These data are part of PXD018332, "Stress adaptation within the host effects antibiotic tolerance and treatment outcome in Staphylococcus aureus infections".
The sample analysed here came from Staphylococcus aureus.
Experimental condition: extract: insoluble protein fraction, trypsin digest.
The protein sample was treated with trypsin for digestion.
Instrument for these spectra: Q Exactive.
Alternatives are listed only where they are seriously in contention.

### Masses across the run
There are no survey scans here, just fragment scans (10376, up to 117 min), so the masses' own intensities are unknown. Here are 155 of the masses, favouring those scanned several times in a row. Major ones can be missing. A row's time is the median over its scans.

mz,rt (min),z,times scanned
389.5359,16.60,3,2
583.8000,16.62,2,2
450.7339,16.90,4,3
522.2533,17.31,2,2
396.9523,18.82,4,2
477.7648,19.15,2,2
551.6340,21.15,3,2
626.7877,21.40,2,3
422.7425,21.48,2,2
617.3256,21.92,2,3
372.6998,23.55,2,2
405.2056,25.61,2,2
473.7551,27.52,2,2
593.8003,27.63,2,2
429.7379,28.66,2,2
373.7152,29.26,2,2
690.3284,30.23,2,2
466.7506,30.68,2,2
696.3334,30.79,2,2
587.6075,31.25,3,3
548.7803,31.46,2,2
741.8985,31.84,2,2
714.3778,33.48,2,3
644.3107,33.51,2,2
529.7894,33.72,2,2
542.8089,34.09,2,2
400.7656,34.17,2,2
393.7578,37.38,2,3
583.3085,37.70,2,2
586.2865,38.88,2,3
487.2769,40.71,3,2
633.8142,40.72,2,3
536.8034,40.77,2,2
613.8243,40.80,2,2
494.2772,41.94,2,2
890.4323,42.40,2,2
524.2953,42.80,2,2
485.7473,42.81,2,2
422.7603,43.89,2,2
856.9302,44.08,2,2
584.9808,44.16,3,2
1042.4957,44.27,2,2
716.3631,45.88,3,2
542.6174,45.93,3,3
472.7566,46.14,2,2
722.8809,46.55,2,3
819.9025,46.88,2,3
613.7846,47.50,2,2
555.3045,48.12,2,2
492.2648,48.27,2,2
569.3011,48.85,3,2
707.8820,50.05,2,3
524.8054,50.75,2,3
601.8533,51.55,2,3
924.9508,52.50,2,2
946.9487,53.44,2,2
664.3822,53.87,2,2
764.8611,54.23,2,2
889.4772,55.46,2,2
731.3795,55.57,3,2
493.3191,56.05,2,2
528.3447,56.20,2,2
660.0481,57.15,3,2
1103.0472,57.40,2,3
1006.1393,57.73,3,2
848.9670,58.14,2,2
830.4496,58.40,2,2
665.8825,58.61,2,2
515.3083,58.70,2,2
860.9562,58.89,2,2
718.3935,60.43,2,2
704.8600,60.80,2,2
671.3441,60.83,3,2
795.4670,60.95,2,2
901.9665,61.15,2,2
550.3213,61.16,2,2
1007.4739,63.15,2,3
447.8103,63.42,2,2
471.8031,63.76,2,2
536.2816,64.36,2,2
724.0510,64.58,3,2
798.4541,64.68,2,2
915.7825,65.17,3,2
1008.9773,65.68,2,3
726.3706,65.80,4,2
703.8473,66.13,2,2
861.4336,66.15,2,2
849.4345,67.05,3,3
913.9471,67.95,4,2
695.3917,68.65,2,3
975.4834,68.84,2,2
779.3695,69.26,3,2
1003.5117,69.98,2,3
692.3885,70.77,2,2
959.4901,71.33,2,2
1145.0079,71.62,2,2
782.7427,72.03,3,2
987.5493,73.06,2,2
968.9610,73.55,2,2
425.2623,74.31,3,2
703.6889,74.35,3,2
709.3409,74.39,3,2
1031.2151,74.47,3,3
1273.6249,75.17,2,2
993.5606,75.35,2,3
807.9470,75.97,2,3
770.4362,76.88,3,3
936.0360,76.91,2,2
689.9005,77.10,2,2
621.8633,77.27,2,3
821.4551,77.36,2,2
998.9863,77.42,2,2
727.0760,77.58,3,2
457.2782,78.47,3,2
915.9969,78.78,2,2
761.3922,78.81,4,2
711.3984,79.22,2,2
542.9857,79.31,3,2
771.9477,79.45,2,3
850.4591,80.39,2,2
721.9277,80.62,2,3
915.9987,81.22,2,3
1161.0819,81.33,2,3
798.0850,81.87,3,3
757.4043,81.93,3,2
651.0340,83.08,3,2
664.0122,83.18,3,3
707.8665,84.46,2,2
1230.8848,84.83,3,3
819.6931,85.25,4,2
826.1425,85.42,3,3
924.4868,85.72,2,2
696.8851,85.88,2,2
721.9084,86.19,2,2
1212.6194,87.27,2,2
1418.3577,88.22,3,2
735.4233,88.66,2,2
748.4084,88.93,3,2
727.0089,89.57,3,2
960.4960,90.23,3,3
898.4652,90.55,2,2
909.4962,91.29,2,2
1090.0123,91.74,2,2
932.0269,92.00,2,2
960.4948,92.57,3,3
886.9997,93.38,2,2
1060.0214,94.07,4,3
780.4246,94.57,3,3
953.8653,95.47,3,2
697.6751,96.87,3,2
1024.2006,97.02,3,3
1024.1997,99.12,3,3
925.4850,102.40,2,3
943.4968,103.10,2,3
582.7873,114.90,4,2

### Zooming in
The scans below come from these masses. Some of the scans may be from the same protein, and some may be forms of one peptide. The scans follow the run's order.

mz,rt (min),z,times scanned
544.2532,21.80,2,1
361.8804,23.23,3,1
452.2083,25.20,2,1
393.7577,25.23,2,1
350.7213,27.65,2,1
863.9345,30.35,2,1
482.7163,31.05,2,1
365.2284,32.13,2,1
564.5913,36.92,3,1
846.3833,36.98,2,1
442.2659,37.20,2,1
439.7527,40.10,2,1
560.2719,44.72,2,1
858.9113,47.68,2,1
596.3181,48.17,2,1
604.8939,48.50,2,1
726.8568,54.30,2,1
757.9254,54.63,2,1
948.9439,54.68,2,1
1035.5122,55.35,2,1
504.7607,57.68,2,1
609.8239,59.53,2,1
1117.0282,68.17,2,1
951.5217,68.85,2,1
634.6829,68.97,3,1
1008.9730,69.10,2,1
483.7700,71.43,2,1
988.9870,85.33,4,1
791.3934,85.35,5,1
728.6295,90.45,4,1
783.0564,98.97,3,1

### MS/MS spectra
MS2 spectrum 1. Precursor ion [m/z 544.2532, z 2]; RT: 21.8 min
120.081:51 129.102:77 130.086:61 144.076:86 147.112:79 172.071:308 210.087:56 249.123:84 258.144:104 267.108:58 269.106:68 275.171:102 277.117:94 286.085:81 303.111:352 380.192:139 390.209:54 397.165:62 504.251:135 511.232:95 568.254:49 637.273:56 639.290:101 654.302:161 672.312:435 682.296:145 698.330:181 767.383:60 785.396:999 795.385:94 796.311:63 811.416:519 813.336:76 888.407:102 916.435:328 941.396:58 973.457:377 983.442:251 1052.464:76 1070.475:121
Assignment: NGMLEHMQK (99%)
Protein: Iron-sulfur cluster repair protein ScdA (scdA, A0A0D3Q3Y4)
Matched peaks: y1 at 147.112 | y2 at 275.171 | y5 at 672.312 | y6 at 785.396 | y7 at 916.435 | y8 at 973.457 | b2 at 172.071 | b3 at 303.111 | b6 at 682.296 | b7 at 813.336 | b8 at 941.396 | y1-H2O at 129.102 | y1-NH3 at 130.086 | y2-NH3 at 258.144 | y5-H2O at 654.302 | y6-H2O at 767.383 | b3-NH3 at 286.085 | b7-NH3 at 796.311 | a2 at 144.076 | int EH at 267.108 | int HM at 269.106 | int LEH at 380.192 | int HMQ at 397.165 | int MLEH at 511.232
Likely also present: FELGHNGASR (2+, m/z 544.27): b2 at 277.117 | y4 at 390.209 | y5 at 504.251 | y7 at 698.330 | y8 at 811.416

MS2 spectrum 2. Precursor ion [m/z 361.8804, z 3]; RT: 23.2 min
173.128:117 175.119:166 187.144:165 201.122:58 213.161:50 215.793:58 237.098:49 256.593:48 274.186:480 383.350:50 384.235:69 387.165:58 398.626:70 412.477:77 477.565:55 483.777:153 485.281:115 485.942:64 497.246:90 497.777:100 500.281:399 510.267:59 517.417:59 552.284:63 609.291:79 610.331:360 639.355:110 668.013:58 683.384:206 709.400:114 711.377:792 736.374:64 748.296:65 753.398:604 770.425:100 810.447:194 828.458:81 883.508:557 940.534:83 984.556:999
Assignment: VTINRPEVR (99%)
Protein: 1,4-dihydroxy-2-naphthoyl-CoA synthase (menB, Q99V48)
Matched peaks: y1 at 175.119 | y2 at 274.186 | y4 at 500.281 | y6 at 770.425 | y7 at 883.508 | y8 at 984.556 | b2 at 201.122 | b7 at 810.447 | y5-NH3 at 639.355 | y6-NH3 at 753.398 | y8-H2O 2+ at 483.777 | a2 at 173.128 | int INR at 384.235 | int TINR at 485.281 | int NRPE at 497.246

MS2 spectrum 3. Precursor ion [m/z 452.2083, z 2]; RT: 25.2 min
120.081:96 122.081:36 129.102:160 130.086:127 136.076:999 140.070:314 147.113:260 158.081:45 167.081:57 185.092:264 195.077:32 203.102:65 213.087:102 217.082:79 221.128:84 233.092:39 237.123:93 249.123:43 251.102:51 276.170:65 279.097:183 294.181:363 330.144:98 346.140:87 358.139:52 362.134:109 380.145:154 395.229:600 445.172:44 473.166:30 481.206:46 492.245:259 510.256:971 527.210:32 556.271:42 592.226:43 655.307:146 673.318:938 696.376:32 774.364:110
Assignment: ETYDTFK (95%)
Protein: Iron-sulfur cluster repair protein ScdA (scdA, A0A0D3Q3Y4)
Matched peaks: y1 at 147.113 | y2 at 294.181 | y3 at 395.229 | y4 at 510.256 | y5 at 673.318 | y6 at 774.364 | y1-H2O at 129.102 | y1-NH3 at 130.086 | y2-H2O at 276.170 | y4-H2O at 492.245 | y5-H2O at 655.307 | b2-H2O at 213.087 | b5-H2O at 592.226 | a2 at 203.102 | int DT at 217.082 | int TF-CO at 221.128 | int TF at 249.123 | int YD-CO at 251.102 | int YD at 279.097 | int TYD-H2O at 362.134 | int TYD at 380.145 | int YDTF at 527.210 | immonium F at 120.081 | immonium Y at 136.076

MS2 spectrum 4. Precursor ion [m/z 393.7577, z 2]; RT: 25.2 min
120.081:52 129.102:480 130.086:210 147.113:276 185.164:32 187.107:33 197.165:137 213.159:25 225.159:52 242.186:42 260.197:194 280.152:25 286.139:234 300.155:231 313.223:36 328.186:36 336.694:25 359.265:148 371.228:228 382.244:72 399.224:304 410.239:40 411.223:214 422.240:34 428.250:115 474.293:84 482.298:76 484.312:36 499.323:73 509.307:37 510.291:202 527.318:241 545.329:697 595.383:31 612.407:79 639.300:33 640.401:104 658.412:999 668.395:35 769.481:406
Assignment: KLADVIK (98%)
Protein: Protein/nucleic acid deglycase HchA (hchA, P64312) (or a close relative)
Matched peaks: y1 at 147.113 | y2 at 260.197 | y3 at 359.265 | y4 at 474.293 | y5 at 545.329 | y6 at 658.412 | b2 at 242.186 | b3 at 313.223 | b4 at 428.250 | b5 at 527.318 | b6 at 640.401 | y1-H2O at 129.102 | y1-NH3 at 130.086 | b2-NH3 at 225.159 | b4-H2O at 410.239 | b4-NH3 at 411.223 | b5-H2O at 509.307 | b5-NH3 at 510.291 | a5 at 499.323 | a6 at 612.407 | int VI-CO at 185.164 | int VI at 213.159 | int ADV at 286.139 | int LAD at 300.155 | int DVI at 328.186 | int LADV at 399.224

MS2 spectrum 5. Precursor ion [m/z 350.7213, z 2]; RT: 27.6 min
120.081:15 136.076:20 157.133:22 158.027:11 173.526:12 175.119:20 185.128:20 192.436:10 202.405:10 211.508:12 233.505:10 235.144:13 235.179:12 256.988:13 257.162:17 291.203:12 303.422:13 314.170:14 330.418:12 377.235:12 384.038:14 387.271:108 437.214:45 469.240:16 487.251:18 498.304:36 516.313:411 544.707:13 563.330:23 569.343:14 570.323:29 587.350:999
Assignment: LGVGLNK (45%)
Protein: Capsid protein (LB359_11115, A0AAW4Y957), if the peptide is right
Matched peaks: y6 at 587.350 | y6-NH3 at 570.323

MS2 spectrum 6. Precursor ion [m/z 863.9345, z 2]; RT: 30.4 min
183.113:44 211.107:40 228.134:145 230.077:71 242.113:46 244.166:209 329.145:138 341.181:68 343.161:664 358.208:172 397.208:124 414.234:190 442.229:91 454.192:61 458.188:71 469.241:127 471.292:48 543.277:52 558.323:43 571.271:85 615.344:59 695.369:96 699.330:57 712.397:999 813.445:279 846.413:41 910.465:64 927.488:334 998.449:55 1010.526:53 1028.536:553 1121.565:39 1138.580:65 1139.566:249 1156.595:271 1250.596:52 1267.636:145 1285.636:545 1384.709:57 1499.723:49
Assignment: LNDVEQTNTPGSLNPK (99%)
Protein: Iron-sulfur cluster repair protein ScdA (scdA, A0A0D3Q3Y4)
Matched peaks: y2 at 244.166 | y3 at 358.208 | y4 at 471.292 | y5 at 558.323 | y6 at 615.344 | y7 at 712.397 | y8 at 813.445 | y9 at 927.488 | y10 at 1028.536 | y11 at 1156.595 | y12 at 1285.636 | y13 at 1384.709 | y14 at 1499.723 | b2 at 228.134 | b3 at 343.161 | b4 at 442.229 | b5 at 571.271 | b6 at 699.330 | y3-NH3 at 341.181 | y7-NH3 at 695.369 | y9-NH3 at 910.465 | y10-H2O at 1010.526 | y11-H2O at 1138.580 | y11-NH3 at 1139.566 | y12-H2O at 1267.636 | b2-NH3 at 211.107 | b9-NH3 at 998.449 | a4 at 414.234 | a5 at 543.277 | int ND at 230.077 | int PGS at 242.113 | int NDV at 329.145 | int NDVE at 458.188 | int PGSLN at 469.241

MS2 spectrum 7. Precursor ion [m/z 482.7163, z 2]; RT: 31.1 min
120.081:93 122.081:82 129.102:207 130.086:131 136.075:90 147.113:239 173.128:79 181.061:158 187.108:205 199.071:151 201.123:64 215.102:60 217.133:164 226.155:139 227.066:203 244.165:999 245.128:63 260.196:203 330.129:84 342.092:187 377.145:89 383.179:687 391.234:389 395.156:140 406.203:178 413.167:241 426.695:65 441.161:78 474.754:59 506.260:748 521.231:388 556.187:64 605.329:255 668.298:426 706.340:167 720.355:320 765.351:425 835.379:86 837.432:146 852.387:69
Assignment: EDDVDFPK (99%)
Protein: Iron-sulfur cluster repair protein ScdA (scdA, A0A0D3Q3Y4)
Matched peaks: y1 at 147.113 | y2 at 244.165 | y3 at 391.234 | y4 at 506.260 | y5 at 605.329 | y6 at 720.355 | y7 at 835.379 | y1-H2O at 129.102 | y1-NH3 at 130.086 | y2-H2O at 226.155 | b2-H2O at 227.066 | b3-H2O at 342.092 | b4-H2O at 441.161 | b5-H2O at 556.187 | int DV-CO at 187.108 | int DV at 215.102 | int FP-CO at 217.133 | int FP at 245.128 | int DDV at 330.129 | immonium F at 120.081

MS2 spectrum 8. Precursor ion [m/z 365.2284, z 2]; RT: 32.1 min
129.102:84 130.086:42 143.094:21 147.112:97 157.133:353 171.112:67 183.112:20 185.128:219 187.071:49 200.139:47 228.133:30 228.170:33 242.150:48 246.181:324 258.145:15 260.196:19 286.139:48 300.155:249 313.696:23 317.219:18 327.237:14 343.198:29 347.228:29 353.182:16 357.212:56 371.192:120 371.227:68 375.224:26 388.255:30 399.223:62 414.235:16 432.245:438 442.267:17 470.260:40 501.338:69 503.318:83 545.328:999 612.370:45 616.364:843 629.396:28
Assignment: LALGEVK (50%); or IALGEVK (50%)
I/L variants: identical fragment masses.
Protein: Molybdate-binding protein (modA, A0A380DRT4)
Matched peaks (top candidate): y1 at 147.112 | y2 at 246.181 | y3 at 375.224 | y4 at 432.245 | y5 at 545.328 | y6 at 616.364 | b2 at 185.128 | y1-H2O at 129.102 | y1-NH3 at 130.086 | y2-H2O at 228.170 | y3-H2O at 357.212 | y4-H2O at 414.235 | a2 at 157.133 | int LG at 171.112 | int GE at 187.071 | int ALG at 242.150 | int GEV at 286.139 | int LGE at 300.155 | int ALGE at 371.192 | int LGEV at 399.223

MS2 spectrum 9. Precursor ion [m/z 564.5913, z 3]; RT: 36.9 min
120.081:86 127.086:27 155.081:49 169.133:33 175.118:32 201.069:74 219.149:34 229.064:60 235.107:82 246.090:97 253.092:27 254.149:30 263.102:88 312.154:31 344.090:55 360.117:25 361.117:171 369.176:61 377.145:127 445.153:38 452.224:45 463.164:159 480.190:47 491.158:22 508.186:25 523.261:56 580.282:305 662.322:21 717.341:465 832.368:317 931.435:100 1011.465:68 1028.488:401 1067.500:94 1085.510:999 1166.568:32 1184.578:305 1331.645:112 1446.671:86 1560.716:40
Assignment: MNDFVGPVDHGAYNR (99%)
Protein: pyridoxal kinase (pdxK, A0A380DJR8)
Matched peaks: y1 at 175.118 | y3 at 452.224 | y4 at 523.261 | y5 at 580.282 | y6 at 717.341 | y7 at 832.368 | y8 at 931.435 | y9 at 1028.488 | y10 at 1085.510 | y11 at 1184.578 | y12 at 1331.645 | y13 at 1446.671 | y14 at 1560.716 | b2 at 246.090 | b3 at 361.117 | b4 at 508.186 | y9-NH3 at 1011.465 | y10-H2O at 1067.500 | y11-H2O at 1166.568 | b2-NH3 at 229.064 | b3-NH3 at 344.090 | b4-NH3 at 491.158 | a4 at 480.190 | int GP-CO at 127.086 | int GP at 155.081 | int AY at 235.107 | int DH at 253.092 | int VGP at 254.149 | int DF at 263.102 | int PVD at 312.154 | int GPVD at 369.176 | int NDF at 377.145 | immonium F at 120.081

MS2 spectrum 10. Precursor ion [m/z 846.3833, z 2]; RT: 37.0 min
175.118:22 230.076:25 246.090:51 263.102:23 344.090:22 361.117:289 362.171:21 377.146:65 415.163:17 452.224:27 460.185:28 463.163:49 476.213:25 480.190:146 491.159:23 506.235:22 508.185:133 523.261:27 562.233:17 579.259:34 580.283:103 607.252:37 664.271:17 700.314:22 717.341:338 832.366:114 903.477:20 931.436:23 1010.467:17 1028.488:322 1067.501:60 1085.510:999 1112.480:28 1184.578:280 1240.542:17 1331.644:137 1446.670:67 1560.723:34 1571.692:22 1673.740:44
The same neutral mass as scan 9, in a different charge state and at about the same time. Shared peaks include that scan's y7, y8, y9, y10, y11, y12, y13 and y14.
Assignment: MNDFVGPVDHGAYNR (99%)
Protein: pyridoxal kinase (pdxK, A0A380DJR8)
Matched peaks: y1 at 175.118 | y3 at 452.224 | y4 at 523.261 | y5 at 580.283 | y6 at 717.341 | y7 at 832.366 | y8 at 931.436 | y9 at 1028.488 | y10 at 1085.510 | y11 at 1184.578 | y12 at 1331.644 | y13 at 1446.670 | y14 at 1560.723 | b2 at 246.090 | b3 at 361.117 | b4 at 508.185 | b5 at 607.252 | b6 at 664.271 | b10 at 1112.480 | b12 at 1240.542 | y4-NH3 at 506.235 | y6-NH3 at 700.314 | y10-H2O at 1067.501 | b3-NH3 at 344.090 | b4-NH3 at 491.159 | a4 at 480.190 | a5 at 579.259 | int ND at 230.076 | int DF at 263.102 | int DFV at 362.171 | int NDF at 377.146 | int NDFV at 476.213

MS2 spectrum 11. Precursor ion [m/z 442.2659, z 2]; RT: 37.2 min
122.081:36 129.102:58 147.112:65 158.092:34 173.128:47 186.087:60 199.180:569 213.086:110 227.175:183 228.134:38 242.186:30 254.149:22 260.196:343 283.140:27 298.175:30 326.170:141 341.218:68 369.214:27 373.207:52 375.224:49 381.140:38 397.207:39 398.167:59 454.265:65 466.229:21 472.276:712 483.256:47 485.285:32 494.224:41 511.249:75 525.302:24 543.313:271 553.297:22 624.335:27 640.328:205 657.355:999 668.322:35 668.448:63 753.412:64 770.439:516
Assignment: ILNAPDLK (99%)
Protein: Aspartate-semialdehyde dehydrogenase (asd, A0A898CQY6)
Matched peaks: y1 at 147.112 | y2 at 260.196 | y3 at 375.224 | y4 at 472.276 | y5 at 543.313 | y6 at 657.355 | y7 at 770.439 | b2 at 227.175 | b3 at 341.218 | b6 at 624.335 | y1-H2O at 129.102 | y2-H2O at 242.186 | y4-H2O at 454.265 | y5-H2O at 525.302 | y6-NH3 at 640.328 | y7-NH3 at 753.412 | a2 at 199.180 | int NA-CO at 158.092 | int NA at 186.087 | int PD at 213.086 | int LN at 228.134 | int NAP at 283.140 | int PDL at 326.170 | int APDL at 397.207 | int NAPD at 398.167

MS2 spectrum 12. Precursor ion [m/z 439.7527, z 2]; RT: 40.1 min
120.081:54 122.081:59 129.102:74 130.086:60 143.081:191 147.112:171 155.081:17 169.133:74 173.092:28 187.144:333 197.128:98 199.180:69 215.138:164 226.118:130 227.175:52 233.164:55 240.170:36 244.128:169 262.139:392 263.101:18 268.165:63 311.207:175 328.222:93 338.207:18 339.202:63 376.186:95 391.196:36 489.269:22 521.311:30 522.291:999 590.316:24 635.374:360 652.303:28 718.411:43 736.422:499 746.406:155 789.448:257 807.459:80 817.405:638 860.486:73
Assignment: AATIIFDK (99%)
Protein: pyridoxal kinase (pdxK, A0A380DJR8)
Matched peaks: y1 at 147.112 | y2 at 262.139 | y4 at 522.291 | y5 at 635.374 | y6 at 736.422 | y7 at 807.459 | b2 at 143.081 | b3 at 244.128 | y1-H2O at 129.102 | y1-NH3 at 130.086 | y3-H2O at 391.196 | y6-H2O at 718.411 | y7-H2O at 789.448 | b3-H2O at 226.118 | b4-H2O at 339.202 | int AT-H2O at 155.081 | int AT at 173.092 | int TI-CO at 187.144 | int TI-H2O at 197.128 | int II-CO at 199.180 | int TI at 215.138 | int II at 227.175 | int FD at 263.101 | int TII at 328.222 | int IFD at 376.186 | int IIFD at 489.269 | immonium F at 120.081

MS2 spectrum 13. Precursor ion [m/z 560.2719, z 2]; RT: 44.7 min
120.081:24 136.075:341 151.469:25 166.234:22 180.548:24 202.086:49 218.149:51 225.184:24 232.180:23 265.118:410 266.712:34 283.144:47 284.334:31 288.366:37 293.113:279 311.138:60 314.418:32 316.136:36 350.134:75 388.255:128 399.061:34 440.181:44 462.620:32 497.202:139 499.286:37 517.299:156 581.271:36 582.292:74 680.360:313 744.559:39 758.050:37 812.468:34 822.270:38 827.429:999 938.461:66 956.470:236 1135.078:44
Assignment: YEFYEGIAK (99%)
Protein: 1,4-dihydroxy-2-naphthoyl-CoA synthase (menB, Q99V48)
Matched peaks: y2 at 218.149 | y4 at 388.255 | y5 at 517.299 | y6 at 680.360 | y7 at 827.429 | y8 at 956.470 | b2 at 293.113 | b3 at 440.181 | y5-H2O at 499.286 | y8-H2O at 938.461 | a2 at 265.118 | int FY-CO at 283.144 | int FY at 311.138 | int YEG at 350.134 | int FYEG at 497.202 | immonium F at 120.081 | immonium Y at 136.075

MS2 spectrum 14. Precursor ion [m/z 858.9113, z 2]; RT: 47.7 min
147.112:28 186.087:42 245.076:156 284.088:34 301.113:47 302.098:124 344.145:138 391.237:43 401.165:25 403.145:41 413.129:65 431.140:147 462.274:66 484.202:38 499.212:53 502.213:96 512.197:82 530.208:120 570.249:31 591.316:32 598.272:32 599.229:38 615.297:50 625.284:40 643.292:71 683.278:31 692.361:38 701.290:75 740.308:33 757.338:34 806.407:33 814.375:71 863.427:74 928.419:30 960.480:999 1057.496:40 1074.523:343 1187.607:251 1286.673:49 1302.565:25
Assignment: GEDEVLNPGNTEAMIK (99%)
Protein: pyridoxal kinase (pdxK, A0A380DJR8)
Matched peaks: y1 at 147.112 | y3 at 391.237 | y4 at 462.274 | y5 at 591.316 | y6 at 692.361 | y7 at 806.407 | y8 at 863.427 | y9 at 960.480 | y10 at 1074.523 | y11 at 1187.607 | y12 at 1286.673 | b3 at 302.098 | b4 at 431.140 | b5 at 530.208 | b6 at 643.292 | b7 at 757.338 | y10-NH3 at 1057.496 | b3-H2O at 284.088 | b4-H2O at 413.129 | b5-H2O at 512.197 | b6-H2O at 625.284 | b7-NH3 at 740.308 | a4 at 403.145 | a5 at 502.213 | a6 at 615.297 | int ED at 245.076 | int DEV at 344.145 | int PGNTE at 499.212 | int PGNTEA at 570.249

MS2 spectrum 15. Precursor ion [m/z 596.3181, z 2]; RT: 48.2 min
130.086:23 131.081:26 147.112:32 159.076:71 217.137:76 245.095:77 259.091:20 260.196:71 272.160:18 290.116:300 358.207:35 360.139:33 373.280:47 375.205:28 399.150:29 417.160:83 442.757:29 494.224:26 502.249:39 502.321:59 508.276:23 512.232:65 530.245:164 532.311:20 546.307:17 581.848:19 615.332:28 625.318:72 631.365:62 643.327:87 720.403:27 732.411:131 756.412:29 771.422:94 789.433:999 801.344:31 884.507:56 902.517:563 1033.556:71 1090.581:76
Assignment: TGMLGTEEIIK (99%)
Protein: pyridoxal kinase (pdxK, A0A380DJR8)
Matched peaks: y1 at 147.112 | y2 at 260.196 | y3 at 373.280 | y4 at 502.321 | y5 at 631.365 | y6 at 732.411 | y7 at 789.433 | y8 at 902.517 | y9 at 1033.556 | y10 at 1090.581 | b2 at 159.076 | b3 at 290.116 | y1-NH3 at 130.086 | y7-H2O at 771.422 | y8-H2O at 884.507 | y8-H2O 2+ at 442.757 | y9-H2O 2+ at 508.276 | b8-H2O at 801.344 | a2 at 131.081 | int EE at 259.091 | int LGT at 272.160 | int TEE at 360.139 | int GTEE at 417.160

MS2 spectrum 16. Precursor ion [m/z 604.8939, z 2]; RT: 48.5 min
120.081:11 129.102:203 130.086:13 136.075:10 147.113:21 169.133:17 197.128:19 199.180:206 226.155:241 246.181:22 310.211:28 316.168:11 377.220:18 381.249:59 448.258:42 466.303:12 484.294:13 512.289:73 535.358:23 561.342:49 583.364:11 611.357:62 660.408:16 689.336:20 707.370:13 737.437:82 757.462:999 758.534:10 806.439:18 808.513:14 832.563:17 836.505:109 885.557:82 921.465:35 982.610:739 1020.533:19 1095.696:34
Assignment: IIPKPVIAMVK (99%)
Protein: 1,4-dihydroxy-2-naphthoyl-CoA synthase (menB, Q99V48)
Matched peaks: y1 at 147.113 | y2 at 246.181 | y3 at 377.220 | y4 at 448.258 | y5 at 561.342 | y6 at 660.408 | y7 at 757.462 | y8 at 885.557 | y9 at 982.610 | y10 at 1095.696 | b8 at 832.563 | y1-H2O at 129.102 | y1-NH3 at 130.086 | a2 at 199.180 | int PV-CO at 169.133 | int PV at 197.128 | int PK at 226.155 | int PVI at 310.211 | int IAM at 316.168 | int PVIA at 381.249 | int PVIAM at 512.289 | int PKPVI at 535.358 | int PVIAMV at 611.357
Likely also present: STVDVNFEGLK (2+, m/z 604.81): y6 at 707.370 | y7 at 806.439 | y8 at 921.465 | y9 at 1020.533

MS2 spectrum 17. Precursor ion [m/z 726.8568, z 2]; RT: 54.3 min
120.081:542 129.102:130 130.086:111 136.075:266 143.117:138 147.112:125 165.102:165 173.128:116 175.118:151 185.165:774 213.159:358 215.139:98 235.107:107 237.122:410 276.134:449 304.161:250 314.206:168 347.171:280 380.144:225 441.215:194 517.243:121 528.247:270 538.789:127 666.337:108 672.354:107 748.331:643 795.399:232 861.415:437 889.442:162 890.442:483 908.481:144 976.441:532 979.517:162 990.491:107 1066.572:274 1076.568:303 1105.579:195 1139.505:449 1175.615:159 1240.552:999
Assignment: VITYDIGYSYMK (99%)
Protein: Heme oxygenase (staphylobilin-producing) 1 (isdG, Q99UW8)
Matched peaks: y1 at 147.112 | y3 at 441.215 | y4 at 528.247 | y6 at 748.331 | y7 at 861.415 | y8 at 976.441 | y9 at 1139.505 | y10 at 1240.552 | b2 at 213.159 | b3 at 314.206 | y1-H2O at 129.102 | y1-NH3 at 130.086 | a2 at 185.165 | int IT at 215.139 | int TYD at 380.144 | immonium Y at 136.075

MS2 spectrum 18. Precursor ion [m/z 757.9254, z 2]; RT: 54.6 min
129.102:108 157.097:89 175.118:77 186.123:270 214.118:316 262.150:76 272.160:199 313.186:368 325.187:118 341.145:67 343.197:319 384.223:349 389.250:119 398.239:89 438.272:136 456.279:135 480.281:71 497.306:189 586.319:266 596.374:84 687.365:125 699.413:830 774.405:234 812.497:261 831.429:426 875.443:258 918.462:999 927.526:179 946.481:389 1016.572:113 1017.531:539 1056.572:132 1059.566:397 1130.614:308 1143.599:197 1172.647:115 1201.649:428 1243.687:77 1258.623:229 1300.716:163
Assignment: SALAILATSTPNEVK (99%)
Protein: Holliday junction branch migration complex subunit RuvA (ruvA, P66748)
Matched peaks: y5 at 586.319 | y6 at 687.365 | y8 at 875.443 | y9 at 946.481 | y10 at 1059.566 | y11 at 1172.647 | y12 at 1243.687 | b3 at 272.160 | b4 at 343.197 | b5 at 456.279 | y1-H2O at 129.102 | b4-H2O at 325.187 | b5-H2O at 438.272 | int PNE at 341.145
Likely also present: NVVALVSGGNVDLTR (2+, m/z 757.42): y1 at 175.118 | b2 at 214.118 | b3 at 313.186 | b4 at 384.223 | y3 at 389.250 | b5 at 497.306 | b6 at 596.374 | y7 at 774.405 | y8 at 831.429 | y9 at 918.462 | y10 at 1017.531 | y11 at 1130.614 | y12 at 1201.649 | y13 at 1300.716

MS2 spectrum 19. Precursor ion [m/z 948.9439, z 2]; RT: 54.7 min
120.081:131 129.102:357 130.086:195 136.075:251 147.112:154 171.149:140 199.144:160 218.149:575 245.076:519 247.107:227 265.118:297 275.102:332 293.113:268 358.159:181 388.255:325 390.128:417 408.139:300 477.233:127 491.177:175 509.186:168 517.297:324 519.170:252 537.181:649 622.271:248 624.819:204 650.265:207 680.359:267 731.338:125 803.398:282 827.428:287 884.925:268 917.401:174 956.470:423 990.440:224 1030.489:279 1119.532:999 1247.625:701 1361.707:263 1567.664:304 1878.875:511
Compared with scan 13, the neutral mass is about 777.34 Da heavier. The peaks in common include that scan's y2, y4, y5, y6, y7 and y8.
Assignment: EYDEIKYEFYEGIAK (90%)
Protein: 1,4-dihydroxy-2-naphthoyl-CoA synthase (menB, Q99V48)
Matched peaks: y1 at 147.112 | y2 at 218.149 | y4 at 388.255 | y5 at 517.297 | y6 at 680.359 | y7 at 827.428 | y8 at 956.470 | y9 at 1119.532 | y10 at 1247.625 | b2 at 293.113 | b3 at 408.139 | b4 at 537.181 | b5 at 650.265 | y1-H2O at 129.102 | y1-NH3 at 130.086 | b2-H2O at 275.102 | b3-H2O at 390.128 | b4-H2O at 519.170 | a2 at 265.118 | a4 at 509.186 | a5 at 622.271 | int DE at 245.076 | int DEI at 358.159 | immonium F at 120.081 | immonium Y at 136.075

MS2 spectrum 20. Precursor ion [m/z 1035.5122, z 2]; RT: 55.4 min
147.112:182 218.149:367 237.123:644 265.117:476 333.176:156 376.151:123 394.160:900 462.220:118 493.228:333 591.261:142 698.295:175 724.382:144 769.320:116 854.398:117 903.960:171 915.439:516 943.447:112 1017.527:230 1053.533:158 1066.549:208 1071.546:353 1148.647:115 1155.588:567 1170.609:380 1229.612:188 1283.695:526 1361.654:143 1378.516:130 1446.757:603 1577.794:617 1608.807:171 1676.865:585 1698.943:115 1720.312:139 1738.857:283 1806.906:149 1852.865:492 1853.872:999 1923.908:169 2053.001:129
Assignment: TYEVMYIVRPNIEEDAK (99%)
Protein: Small ribosomal subunit protein bS6 (rpsF, P66595)
Matched peaks: y1 at 147.112 | y2 at 218.149 | y3 at 333.176 | y4 at 462.220 | y5 at 591.261 | y8 at 915.439 | y9 at 1071.546 | y10 at 1170.609 | y11 at 1283.695 | y12 at 1446.757 | y13 at 1577.794 | y14 at 1676.865 | b2 at 265.117 | b3 at 394.160 | b4 at 493.228 | b9 at 1155.588 | b13 at 1608.807 | b15 at 1852.865 | b16 at 1923.908 | y9-H2O at 1053.533 | b3-H2O at 376.151 | b6-H2O at 769.320 | a2 at 237.123 | int PNIEED at 698.295 | b15 isotope at 1853.872

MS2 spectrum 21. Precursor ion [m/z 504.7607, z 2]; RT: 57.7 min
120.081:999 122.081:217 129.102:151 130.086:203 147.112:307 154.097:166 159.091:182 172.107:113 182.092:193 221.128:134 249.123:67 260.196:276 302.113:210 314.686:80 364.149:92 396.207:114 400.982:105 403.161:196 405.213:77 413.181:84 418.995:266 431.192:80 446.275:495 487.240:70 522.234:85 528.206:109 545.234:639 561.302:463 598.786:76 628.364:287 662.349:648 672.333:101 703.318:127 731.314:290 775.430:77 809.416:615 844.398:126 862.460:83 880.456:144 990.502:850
Assignment: QAFTDWLK (99%)
Protein: Heme oxygenase (staphylobilin-producing) 1 (isdG, Q99UW8)
Matched peaks: y1 at 147.112 | y2 at 260.196 | y3 at 446.275 | y4 at 561.302 | y5 at 662.349 | y6 at 809.416 | y6 2+ at 405.213 | y7 at 880.456 | y1-H2O at 129.102 | y1-NH3 at 130.086 | y6-H2O 2+ at 396.207 | b2-H2O at 182.092 | b4-NH3 at 431.192 | b5-H2O at 545.234 | b6-H2O at 731.314 | b7-H2O at 844.398 | a2 at 172.107 | int FT-CO at 221.128 | int FT at 249.123 | int DW at 302.113 | int FTD at 364.149 | int TDW at 403.161 | immonium F at 120.081 | immonium W at 159.091

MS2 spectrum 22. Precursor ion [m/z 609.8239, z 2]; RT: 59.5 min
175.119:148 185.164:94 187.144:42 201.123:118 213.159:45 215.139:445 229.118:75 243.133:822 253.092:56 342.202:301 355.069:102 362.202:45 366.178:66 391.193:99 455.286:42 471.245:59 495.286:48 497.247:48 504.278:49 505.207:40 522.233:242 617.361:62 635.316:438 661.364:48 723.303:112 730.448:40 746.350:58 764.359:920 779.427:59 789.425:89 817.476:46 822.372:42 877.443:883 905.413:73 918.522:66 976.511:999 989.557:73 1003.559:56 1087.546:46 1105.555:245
Assignment: EIVLSEIMER (50%); or IEVLSEIMER (30%); or EIVLESIMER (5%)
The peaks leave doubt about the order of one residue pair.
Protein: Phage protein (G0004_06215, A0A6B3IHU4), if the peptide is right
Matched peaks (top candidate): y1 at 175.119 | y6 at 764.359 | y7 at 877.443 | y8 at 976.511 | b2 at 243.133 | b3 at 342.202 | b4 at 455.286 | y6-H2O at 746.350 | a2 at 215.139 | int IV-CO at 185.164 | int LS at 201.123 | int IV at 213.159

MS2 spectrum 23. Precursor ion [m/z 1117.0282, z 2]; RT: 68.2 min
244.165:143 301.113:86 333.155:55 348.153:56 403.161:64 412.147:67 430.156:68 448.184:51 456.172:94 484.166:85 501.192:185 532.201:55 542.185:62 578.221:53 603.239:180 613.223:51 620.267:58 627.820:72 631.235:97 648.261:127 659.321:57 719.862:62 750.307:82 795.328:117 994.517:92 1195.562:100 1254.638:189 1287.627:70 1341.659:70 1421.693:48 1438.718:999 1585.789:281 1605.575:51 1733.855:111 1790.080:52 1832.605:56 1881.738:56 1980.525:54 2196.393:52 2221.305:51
Assignment: AEDNAFFPSPYSLSQYTAPK (90%)
Protein: Protein/nucleic acid deglycase HchA (hchA, P64312)
Matched peaks: y2 at 244.165 | y9 at 994.517 | y11 at 1254.638 | y11 2+ at 627.820 | y12 at 1341.659 | y13 at 1438.718 | y13 2+ at 719.862 | y14 at 1585.789 | b4 at 430.156 | b5 at 501.192 | b6 at 648.261 | b7 at 795.328 | y13-NH3 at 1421.693 | b4-H2O at 412.147 | b5-NH3 at 484.166 | b6-NH3 at 631.235 | a6 at 620.267 | int DNA at 301.113 | int NAF at 333.155 | int SPY at 348.153 | int DNAF at 448.184

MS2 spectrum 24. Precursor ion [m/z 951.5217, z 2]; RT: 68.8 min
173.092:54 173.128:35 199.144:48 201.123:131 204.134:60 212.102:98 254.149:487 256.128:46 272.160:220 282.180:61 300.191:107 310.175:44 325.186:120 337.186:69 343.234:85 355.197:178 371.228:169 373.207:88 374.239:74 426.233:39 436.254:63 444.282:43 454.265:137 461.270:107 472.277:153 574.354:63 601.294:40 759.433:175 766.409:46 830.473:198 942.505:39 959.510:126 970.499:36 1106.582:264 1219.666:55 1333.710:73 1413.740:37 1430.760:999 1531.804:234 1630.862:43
Assignment: ATVVTPNLFEAGQLSGLGK (99%)
Protein: pyridoxal kinase (pdxK, A0A380DJR8)
Matched peaks: y2 at 204.134 | y4 at 374.239 | y5 at 461.270 | y6 at 574.354 | y8 at 759.433 | y9 at 830.473 | y10 at 959.510 | y11 at 1106.582 | y12 at 1219.666 | y13 at 1333.710 | y14 at 1430.760 | y15 at 1531.804 | y15 2+ at 766.409 | y16 at 1630.862 | b2 at 173.092 | b3 at 272.160 | b4 at 371.228 | b5 at 472.277 | y3-NH3 at 300.191 | y14-NH3 at 1413.740 | b3-H2O at 254.149 | b5-H2O at 454.265 | a4 at 343.234 | a5 at 444.282 | prec-H2O 2+ at 942.505 | int TV-CO at 173.128 | int VV at 199.144 | int TV at 201.123 | int PN at 212.102 | int PNL at 325.186 | int TPNL at 426.233 | int PNLFE at 601.294

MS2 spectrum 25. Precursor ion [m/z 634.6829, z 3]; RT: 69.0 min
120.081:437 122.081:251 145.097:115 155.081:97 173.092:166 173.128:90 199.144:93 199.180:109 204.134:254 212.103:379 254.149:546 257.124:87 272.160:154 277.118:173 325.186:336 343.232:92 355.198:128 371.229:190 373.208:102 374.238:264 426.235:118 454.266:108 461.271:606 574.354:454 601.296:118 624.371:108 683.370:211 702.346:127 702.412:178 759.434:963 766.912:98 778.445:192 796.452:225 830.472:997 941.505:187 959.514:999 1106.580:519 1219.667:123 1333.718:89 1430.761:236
The same neutral mass as scan 24, in a different charge state and at about the same time. Recurring here: that scan's y6, y8, y9, y10, y11, y12, y13 and y14.
Assignment: ATVVTPNLFEAGQLSGLGK (99%)
Protein: pyridoxal kinase (pdxK, A0A380DJR8)
Matched peaks: y2 at 204.134 | y4 at 374.238 | y5 at 461.271 | y6 at 574.354 | y7 at 702.412 | y8 at 759.434 | y9 at 830.472 | y10 at 959.514 | y11 at 1106.580 | y12 at 1219.667 | y13 at 1333.718 | y14 at 1430.761 | b2 at 173.092 | b3 at 272.160 | b4 at 371.229 | b7 at 683.370 | b8 at 796.452 | y10-H2O at 941.505 | b2-H2O at 155.081 | b3-H2O at 254.149 | b5-H2O at 454.266 | b8-H2O at 778.445 | a2 at 145.097 | a4 at 343.232 | int VV at 199.144 | int PN at 212.103 | int AGQ at 257.124 | int FE at 277.118 | int PNL at 325.186 | int TPNL at 426.235 | int PNLFE at 601.296 | immonium F at 120.081

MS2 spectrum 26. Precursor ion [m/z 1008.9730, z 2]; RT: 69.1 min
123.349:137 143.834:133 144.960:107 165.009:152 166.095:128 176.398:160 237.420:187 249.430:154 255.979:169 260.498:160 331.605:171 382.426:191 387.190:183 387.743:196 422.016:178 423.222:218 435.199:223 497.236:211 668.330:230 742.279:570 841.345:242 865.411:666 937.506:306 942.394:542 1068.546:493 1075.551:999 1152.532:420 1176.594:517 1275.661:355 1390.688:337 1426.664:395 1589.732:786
Assignment: DTWSHDVTPLPMDVFEK (90%)
Protein: pyridoxal kinase (pdxK, A0A380DJR8)
Matched peaks: y3 at 423.222 | y7 at 865.411 | y9 at 1075.551 | y10 at 1176.594 | y11 at 1275.661 | y12 at 1390.688 | b6 at 742.279 | b7 at 841.345 | b8 at 942.394 | b10 at 1152.532

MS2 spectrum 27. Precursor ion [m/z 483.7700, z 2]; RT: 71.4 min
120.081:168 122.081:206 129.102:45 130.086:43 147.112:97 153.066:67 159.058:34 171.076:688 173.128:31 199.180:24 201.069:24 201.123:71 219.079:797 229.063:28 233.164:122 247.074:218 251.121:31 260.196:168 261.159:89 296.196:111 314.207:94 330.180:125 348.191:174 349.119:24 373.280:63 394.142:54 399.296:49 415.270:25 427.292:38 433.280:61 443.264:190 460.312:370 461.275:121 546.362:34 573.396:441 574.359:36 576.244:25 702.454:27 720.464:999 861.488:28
Assignment: DMFLSLIK (99%)
Protein: Holliday junction branch migration complex subunit RuvA (ruvA, P66748)
Matched peaks: y1 at 147.112 | y2 at 260.196 | y3 at 373.280 | y4 at 460.312 | y5 at 573.396 | y6 at 720.464 | b2 at 247.074 | b3 at 394.142 | y1-H2O at 129.102 | y1-NH3 at 130.086 | y6-H2O at 702.454 | b2-H2O at 229.063 | b5-H2O at 576.244 | a2 at 219.079 | int LS-CO at 173.128 | int LS at 201.123 | int FL-CO at 233.164 | int FL at 261.159 | int LSL-H2O at 296.196 | int LSL at 314.207 | int FLS-H2O at 330.180 | int FLS at 348.191 | int LSLI at 427.292 | int FLSL at 461.275 | immonium F at 120.081

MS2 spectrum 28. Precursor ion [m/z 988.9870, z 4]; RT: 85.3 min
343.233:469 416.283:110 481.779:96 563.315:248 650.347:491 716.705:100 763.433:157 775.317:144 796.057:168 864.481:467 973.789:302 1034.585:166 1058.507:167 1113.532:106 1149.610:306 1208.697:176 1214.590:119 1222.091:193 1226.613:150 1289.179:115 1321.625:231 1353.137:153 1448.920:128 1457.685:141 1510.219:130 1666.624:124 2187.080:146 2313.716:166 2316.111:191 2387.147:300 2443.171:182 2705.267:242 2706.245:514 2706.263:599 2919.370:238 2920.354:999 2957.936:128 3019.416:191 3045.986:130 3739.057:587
Assignment: MFSTGNHPVEMLLPLHHLMEAGFDVDVATLSGYPVK (90%)
Protein: Protein/nucleic acid deglycase HchA (hchA, P64312)
Matched peaks: y3 at 343.233 | y5 at 563.315 | y6 at 650.347 | y7 at 763.433 | y8 at 864.481 | y10 at 1034.585 | y11 at 1149.610 | b7 at 775.317 | b13 at 1457.685 | b21 3+ at 796.057 | b22 at 2443.171 | b22 2+ at 1222.091 | b24 at 2705.267 | b24 2+ at 1353.137 | b26 at 2919.370 | b26 3+ at 973.789 | b24 isotope at 2706.263

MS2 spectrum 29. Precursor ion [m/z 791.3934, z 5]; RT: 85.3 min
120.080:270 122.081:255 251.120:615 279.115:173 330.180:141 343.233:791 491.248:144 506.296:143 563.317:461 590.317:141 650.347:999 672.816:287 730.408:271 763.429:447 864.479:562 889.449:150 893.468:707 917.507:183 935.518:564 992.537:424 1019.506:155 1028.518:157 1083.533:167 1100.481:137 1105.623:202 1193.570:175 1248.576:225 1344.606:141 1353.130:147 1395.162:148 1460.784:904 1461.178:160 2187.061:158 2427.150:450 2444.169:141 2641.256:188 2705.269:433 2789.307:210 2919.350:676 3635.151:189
Same neutral mass as scan 28, at another charge and at about the same time. Recurring here: that scan's b24, b24 2+, b26, y3, y5, y6, y7 and y8.
Assignment: MFSTGNHPVEMLLPLHHLMEAGFDVDVATLSGYPVK (90%)
Protein: Protein/nucleic acid deglycase HchA (hchA, P64312)
Matched peaks: y3 at 343.233 | y4 at 506.296 | y5 at 563.317 | y6 at 650.347 | y7 at 763.429 | y8 at 864.479 | y9 at 935.518 | b2 at 279.115 | b10 at 1100.481 | b12 at 1344.606 | b21 2+ at 1193.570 | b24 at 2705.269 | b24 2+ at 1353.130 | b26 at 2919.350 | y9-H2O at 917.507 | b18-NH3 2+ at 1019.506 | a2 at 251.120 | immonium F at 120.080

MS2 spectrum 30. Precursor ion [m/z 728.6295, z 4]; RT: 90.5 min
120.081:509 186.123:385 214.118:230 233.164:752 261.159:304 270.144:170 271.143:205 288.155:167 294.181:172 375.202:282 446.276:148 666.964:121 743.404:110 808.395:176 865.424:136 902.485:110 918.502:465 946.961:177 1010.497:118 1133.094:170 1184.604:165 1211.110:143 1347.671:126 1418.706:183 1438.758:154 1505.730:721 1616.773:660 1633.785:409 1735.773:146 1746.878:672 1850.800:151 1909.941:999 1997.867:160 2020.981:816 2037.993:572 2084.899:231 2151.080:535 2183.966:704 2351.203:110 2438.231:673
Assignment: FLNVSSLIQYIQSAYHEPLREEFK (99%)
Protein: Iron-sulfur cluster repair protein ScdA (scdA, A0A0D3Q3Y4)
Matched peaks: y2 at 294.181 | y7 at 918.502 | y9 at 1184.604 | y10 at 1347.671 | y11 at 1418.706 | y12 at 1505.730 | y13 at 1633.785 | y14 at 1746.878 | y15 at 1909.941 | y16 at 2037.993 | y17 at 2151.080 | y19 at 2351.203 | y20 at 2438.231 | b2 at 261.159 | b3 at 375.202 | y13-NH3 at 1616.773 | y13-H2O 2+ at 808.395 | y14-NH3 2+ at 865.424 | y15-NH3 2+ at 946.961 | y16-NH3 at 2020.981 | y16-H2O 2+ at 1010.497 | y20-NH3 2+ at 1211.110 | b7-H2O at 743.404 | a2 at 233.164 | int NV-CO at 186.123 | int NV at 214.118 | int SSL-H2O at 270.144 | int SSL at 288.155 | immonium F at 120.081

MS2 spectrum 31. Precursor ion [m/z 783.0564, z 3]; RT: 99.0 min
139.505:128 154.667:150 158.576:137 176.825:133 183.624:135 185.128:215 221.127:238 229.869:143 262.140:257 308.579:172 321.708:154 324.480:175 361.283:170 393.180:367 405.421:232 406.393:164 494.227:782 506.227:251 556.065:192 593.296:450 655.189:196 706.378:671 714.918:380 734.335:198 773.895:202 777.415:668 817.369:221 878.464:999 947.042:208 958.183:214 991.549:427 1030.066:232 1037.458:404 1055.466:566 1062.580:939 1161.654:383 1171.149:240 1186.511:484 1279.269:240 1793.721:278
Assignment: TFQELDTYGMVALTAIVTMDK (99%)
Protein: pyridoxal kinase (pdxK, A0A380DJR8)
Matched peaks: y2 at 262.140 | y3 at 393.180 | y4 at 494.227 | y5 at 593.296 | y6 at 706.378 | y7 at 777.415 | y8 at 878.464 | y9 at 991.549 | y10 at 1062.580 | y11 at 1161.654 | b4 at 506.227 | b6 at 734.335 | b9 at 1055.466 | b10 at 1186.511 | b7-H2O at 817.369 | b9-H2O at 1037.458 | a2 at 221.127 | int AL at 185.128

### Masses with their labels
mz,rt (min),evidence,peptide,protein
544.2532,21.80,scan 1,NGMLEHMQK,scdA
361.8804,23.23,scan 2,VTINRPEVR,menB
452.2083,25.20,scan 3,ETYDTFK,scdA
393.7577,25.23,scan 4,KLADVIK,hchA (or a close relative)
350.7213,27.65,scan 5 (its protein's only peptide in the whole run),LGVGLNK (only a guess),"Capsid protein (A0AAW4Y957), if the peptide is right (rests on one peptide)"
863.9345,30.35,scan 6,LNDVEQTNTPGSLNPK,scdA
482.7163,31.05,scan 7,EDDVDFPK,scdA
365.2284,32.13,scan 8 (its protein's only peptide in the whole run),LALGEVK (I or L uncertain),modA (rests on one peptide)
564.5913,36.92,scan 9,MNDFVGPVDHGAYNR,pdxK
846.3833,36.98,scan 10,MNDFVGPVDHGAYNR,pdxK
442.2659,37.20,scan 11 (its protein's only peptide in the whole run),ILNAPDLK,asd (rests on one peptide)
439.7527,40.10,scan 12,AATIIFDK,pdxK
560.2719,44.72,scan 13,YEFYEGIAK,menB
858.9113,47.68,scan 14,GEDEVLNPGNTEAMIK,pdxK
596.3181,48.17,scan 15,TGMLGTEEIIK,pdxK
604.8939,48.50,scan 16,IIPKPVIAMVK,menB
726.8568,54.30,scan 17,VITYDIGYSYMK,isdG
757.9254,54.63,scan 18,SALAILATSTPNEVK,ruvA
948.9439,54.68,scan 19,EYDEIKYEFYEGIAK,menB
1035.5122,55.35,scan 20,TYEVMYIVRPNIEEDAK,rpsF
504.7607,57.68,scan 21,QAFTDWLK,isdG
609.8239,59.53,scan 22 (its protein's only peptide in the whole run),EIVLSEIMER (uncertain),"Phage protein (A0A6B3IHU4), if the peptide is right (rests on one peptide)"
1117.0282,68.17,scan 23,AEDNAFFPSPYSLSQYTAPK,hchA
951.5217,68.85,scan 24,ATVVTPNLFEAGQLSGLGK,pdxK
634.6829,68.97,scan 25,ATVVTPNLFEAGQLSGLGK,pdxK
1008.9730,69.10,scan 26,DTWSHDVTPLPMDVFEK,pdxK
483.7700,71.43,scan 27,DMFLSLIK,ruvA
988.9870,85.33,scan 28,MFSTGNHPVEMLLPLHHLMEAGFDVDVATLSGYPVK,hchA
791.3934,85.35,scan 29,MFSTGNHPVEMLLPLHHLMEAGFDVDVATLSGYPVK,hchA
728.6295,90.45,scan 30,FLNVSSLIQYIQSAYHEPLREEFK,scdA
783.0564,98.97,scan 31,TFQELDTYGMVALTAIVTMDK,pdxK

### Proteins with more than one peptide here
- Scans 1, 3, 6, 7 and 30: 5 peptides of Iron-sulfur cluster repair protein ScdA (scdA, A0A0D3Q3Y4). These scans cover residues 56-95 and 120-143 of its 224 residues.
- Scans 2, 13, 16 and 19: 4 peptides of 1,4-dihydroxy-2-naphthoyl-CoA synthase (menB, Q99V48). These scans cover residues 11-34 and 105-115 of its 273 residues.
- Scans 4, 23, 28 and 29: 3 peptides of Protein/nucleic acid deglycase HchA (hchA, P64312). These scans cover residues 17-36, 72-107 and 136-142 of its 292 residues. 1 of the peptides could also come from a close relative.
- Scans 9, 10, 12, 14, 15, 24, 25, 26 and 31: 7 peptides of pyridoxal kinase (pdxK, A0A380DJR8). These scans cover residues 26-63, 78-88, 112-127, 133-151, 161-168 and 251-265 of its 276 residues.
- Scans 17 and 21: 2 peptides of Heme oxygenase (staphylobilin-producing) 1 (isdG, Q99UW8). These scans cover residues 62-69 and 96-107 of its 107 residues.
- Scans 18 and 27: 2 peptides of Holliday junction branch migration complex subunit RuvA (ruvA, P66748). These scans cover residues 69-76 and 84-98 of its 200 residues.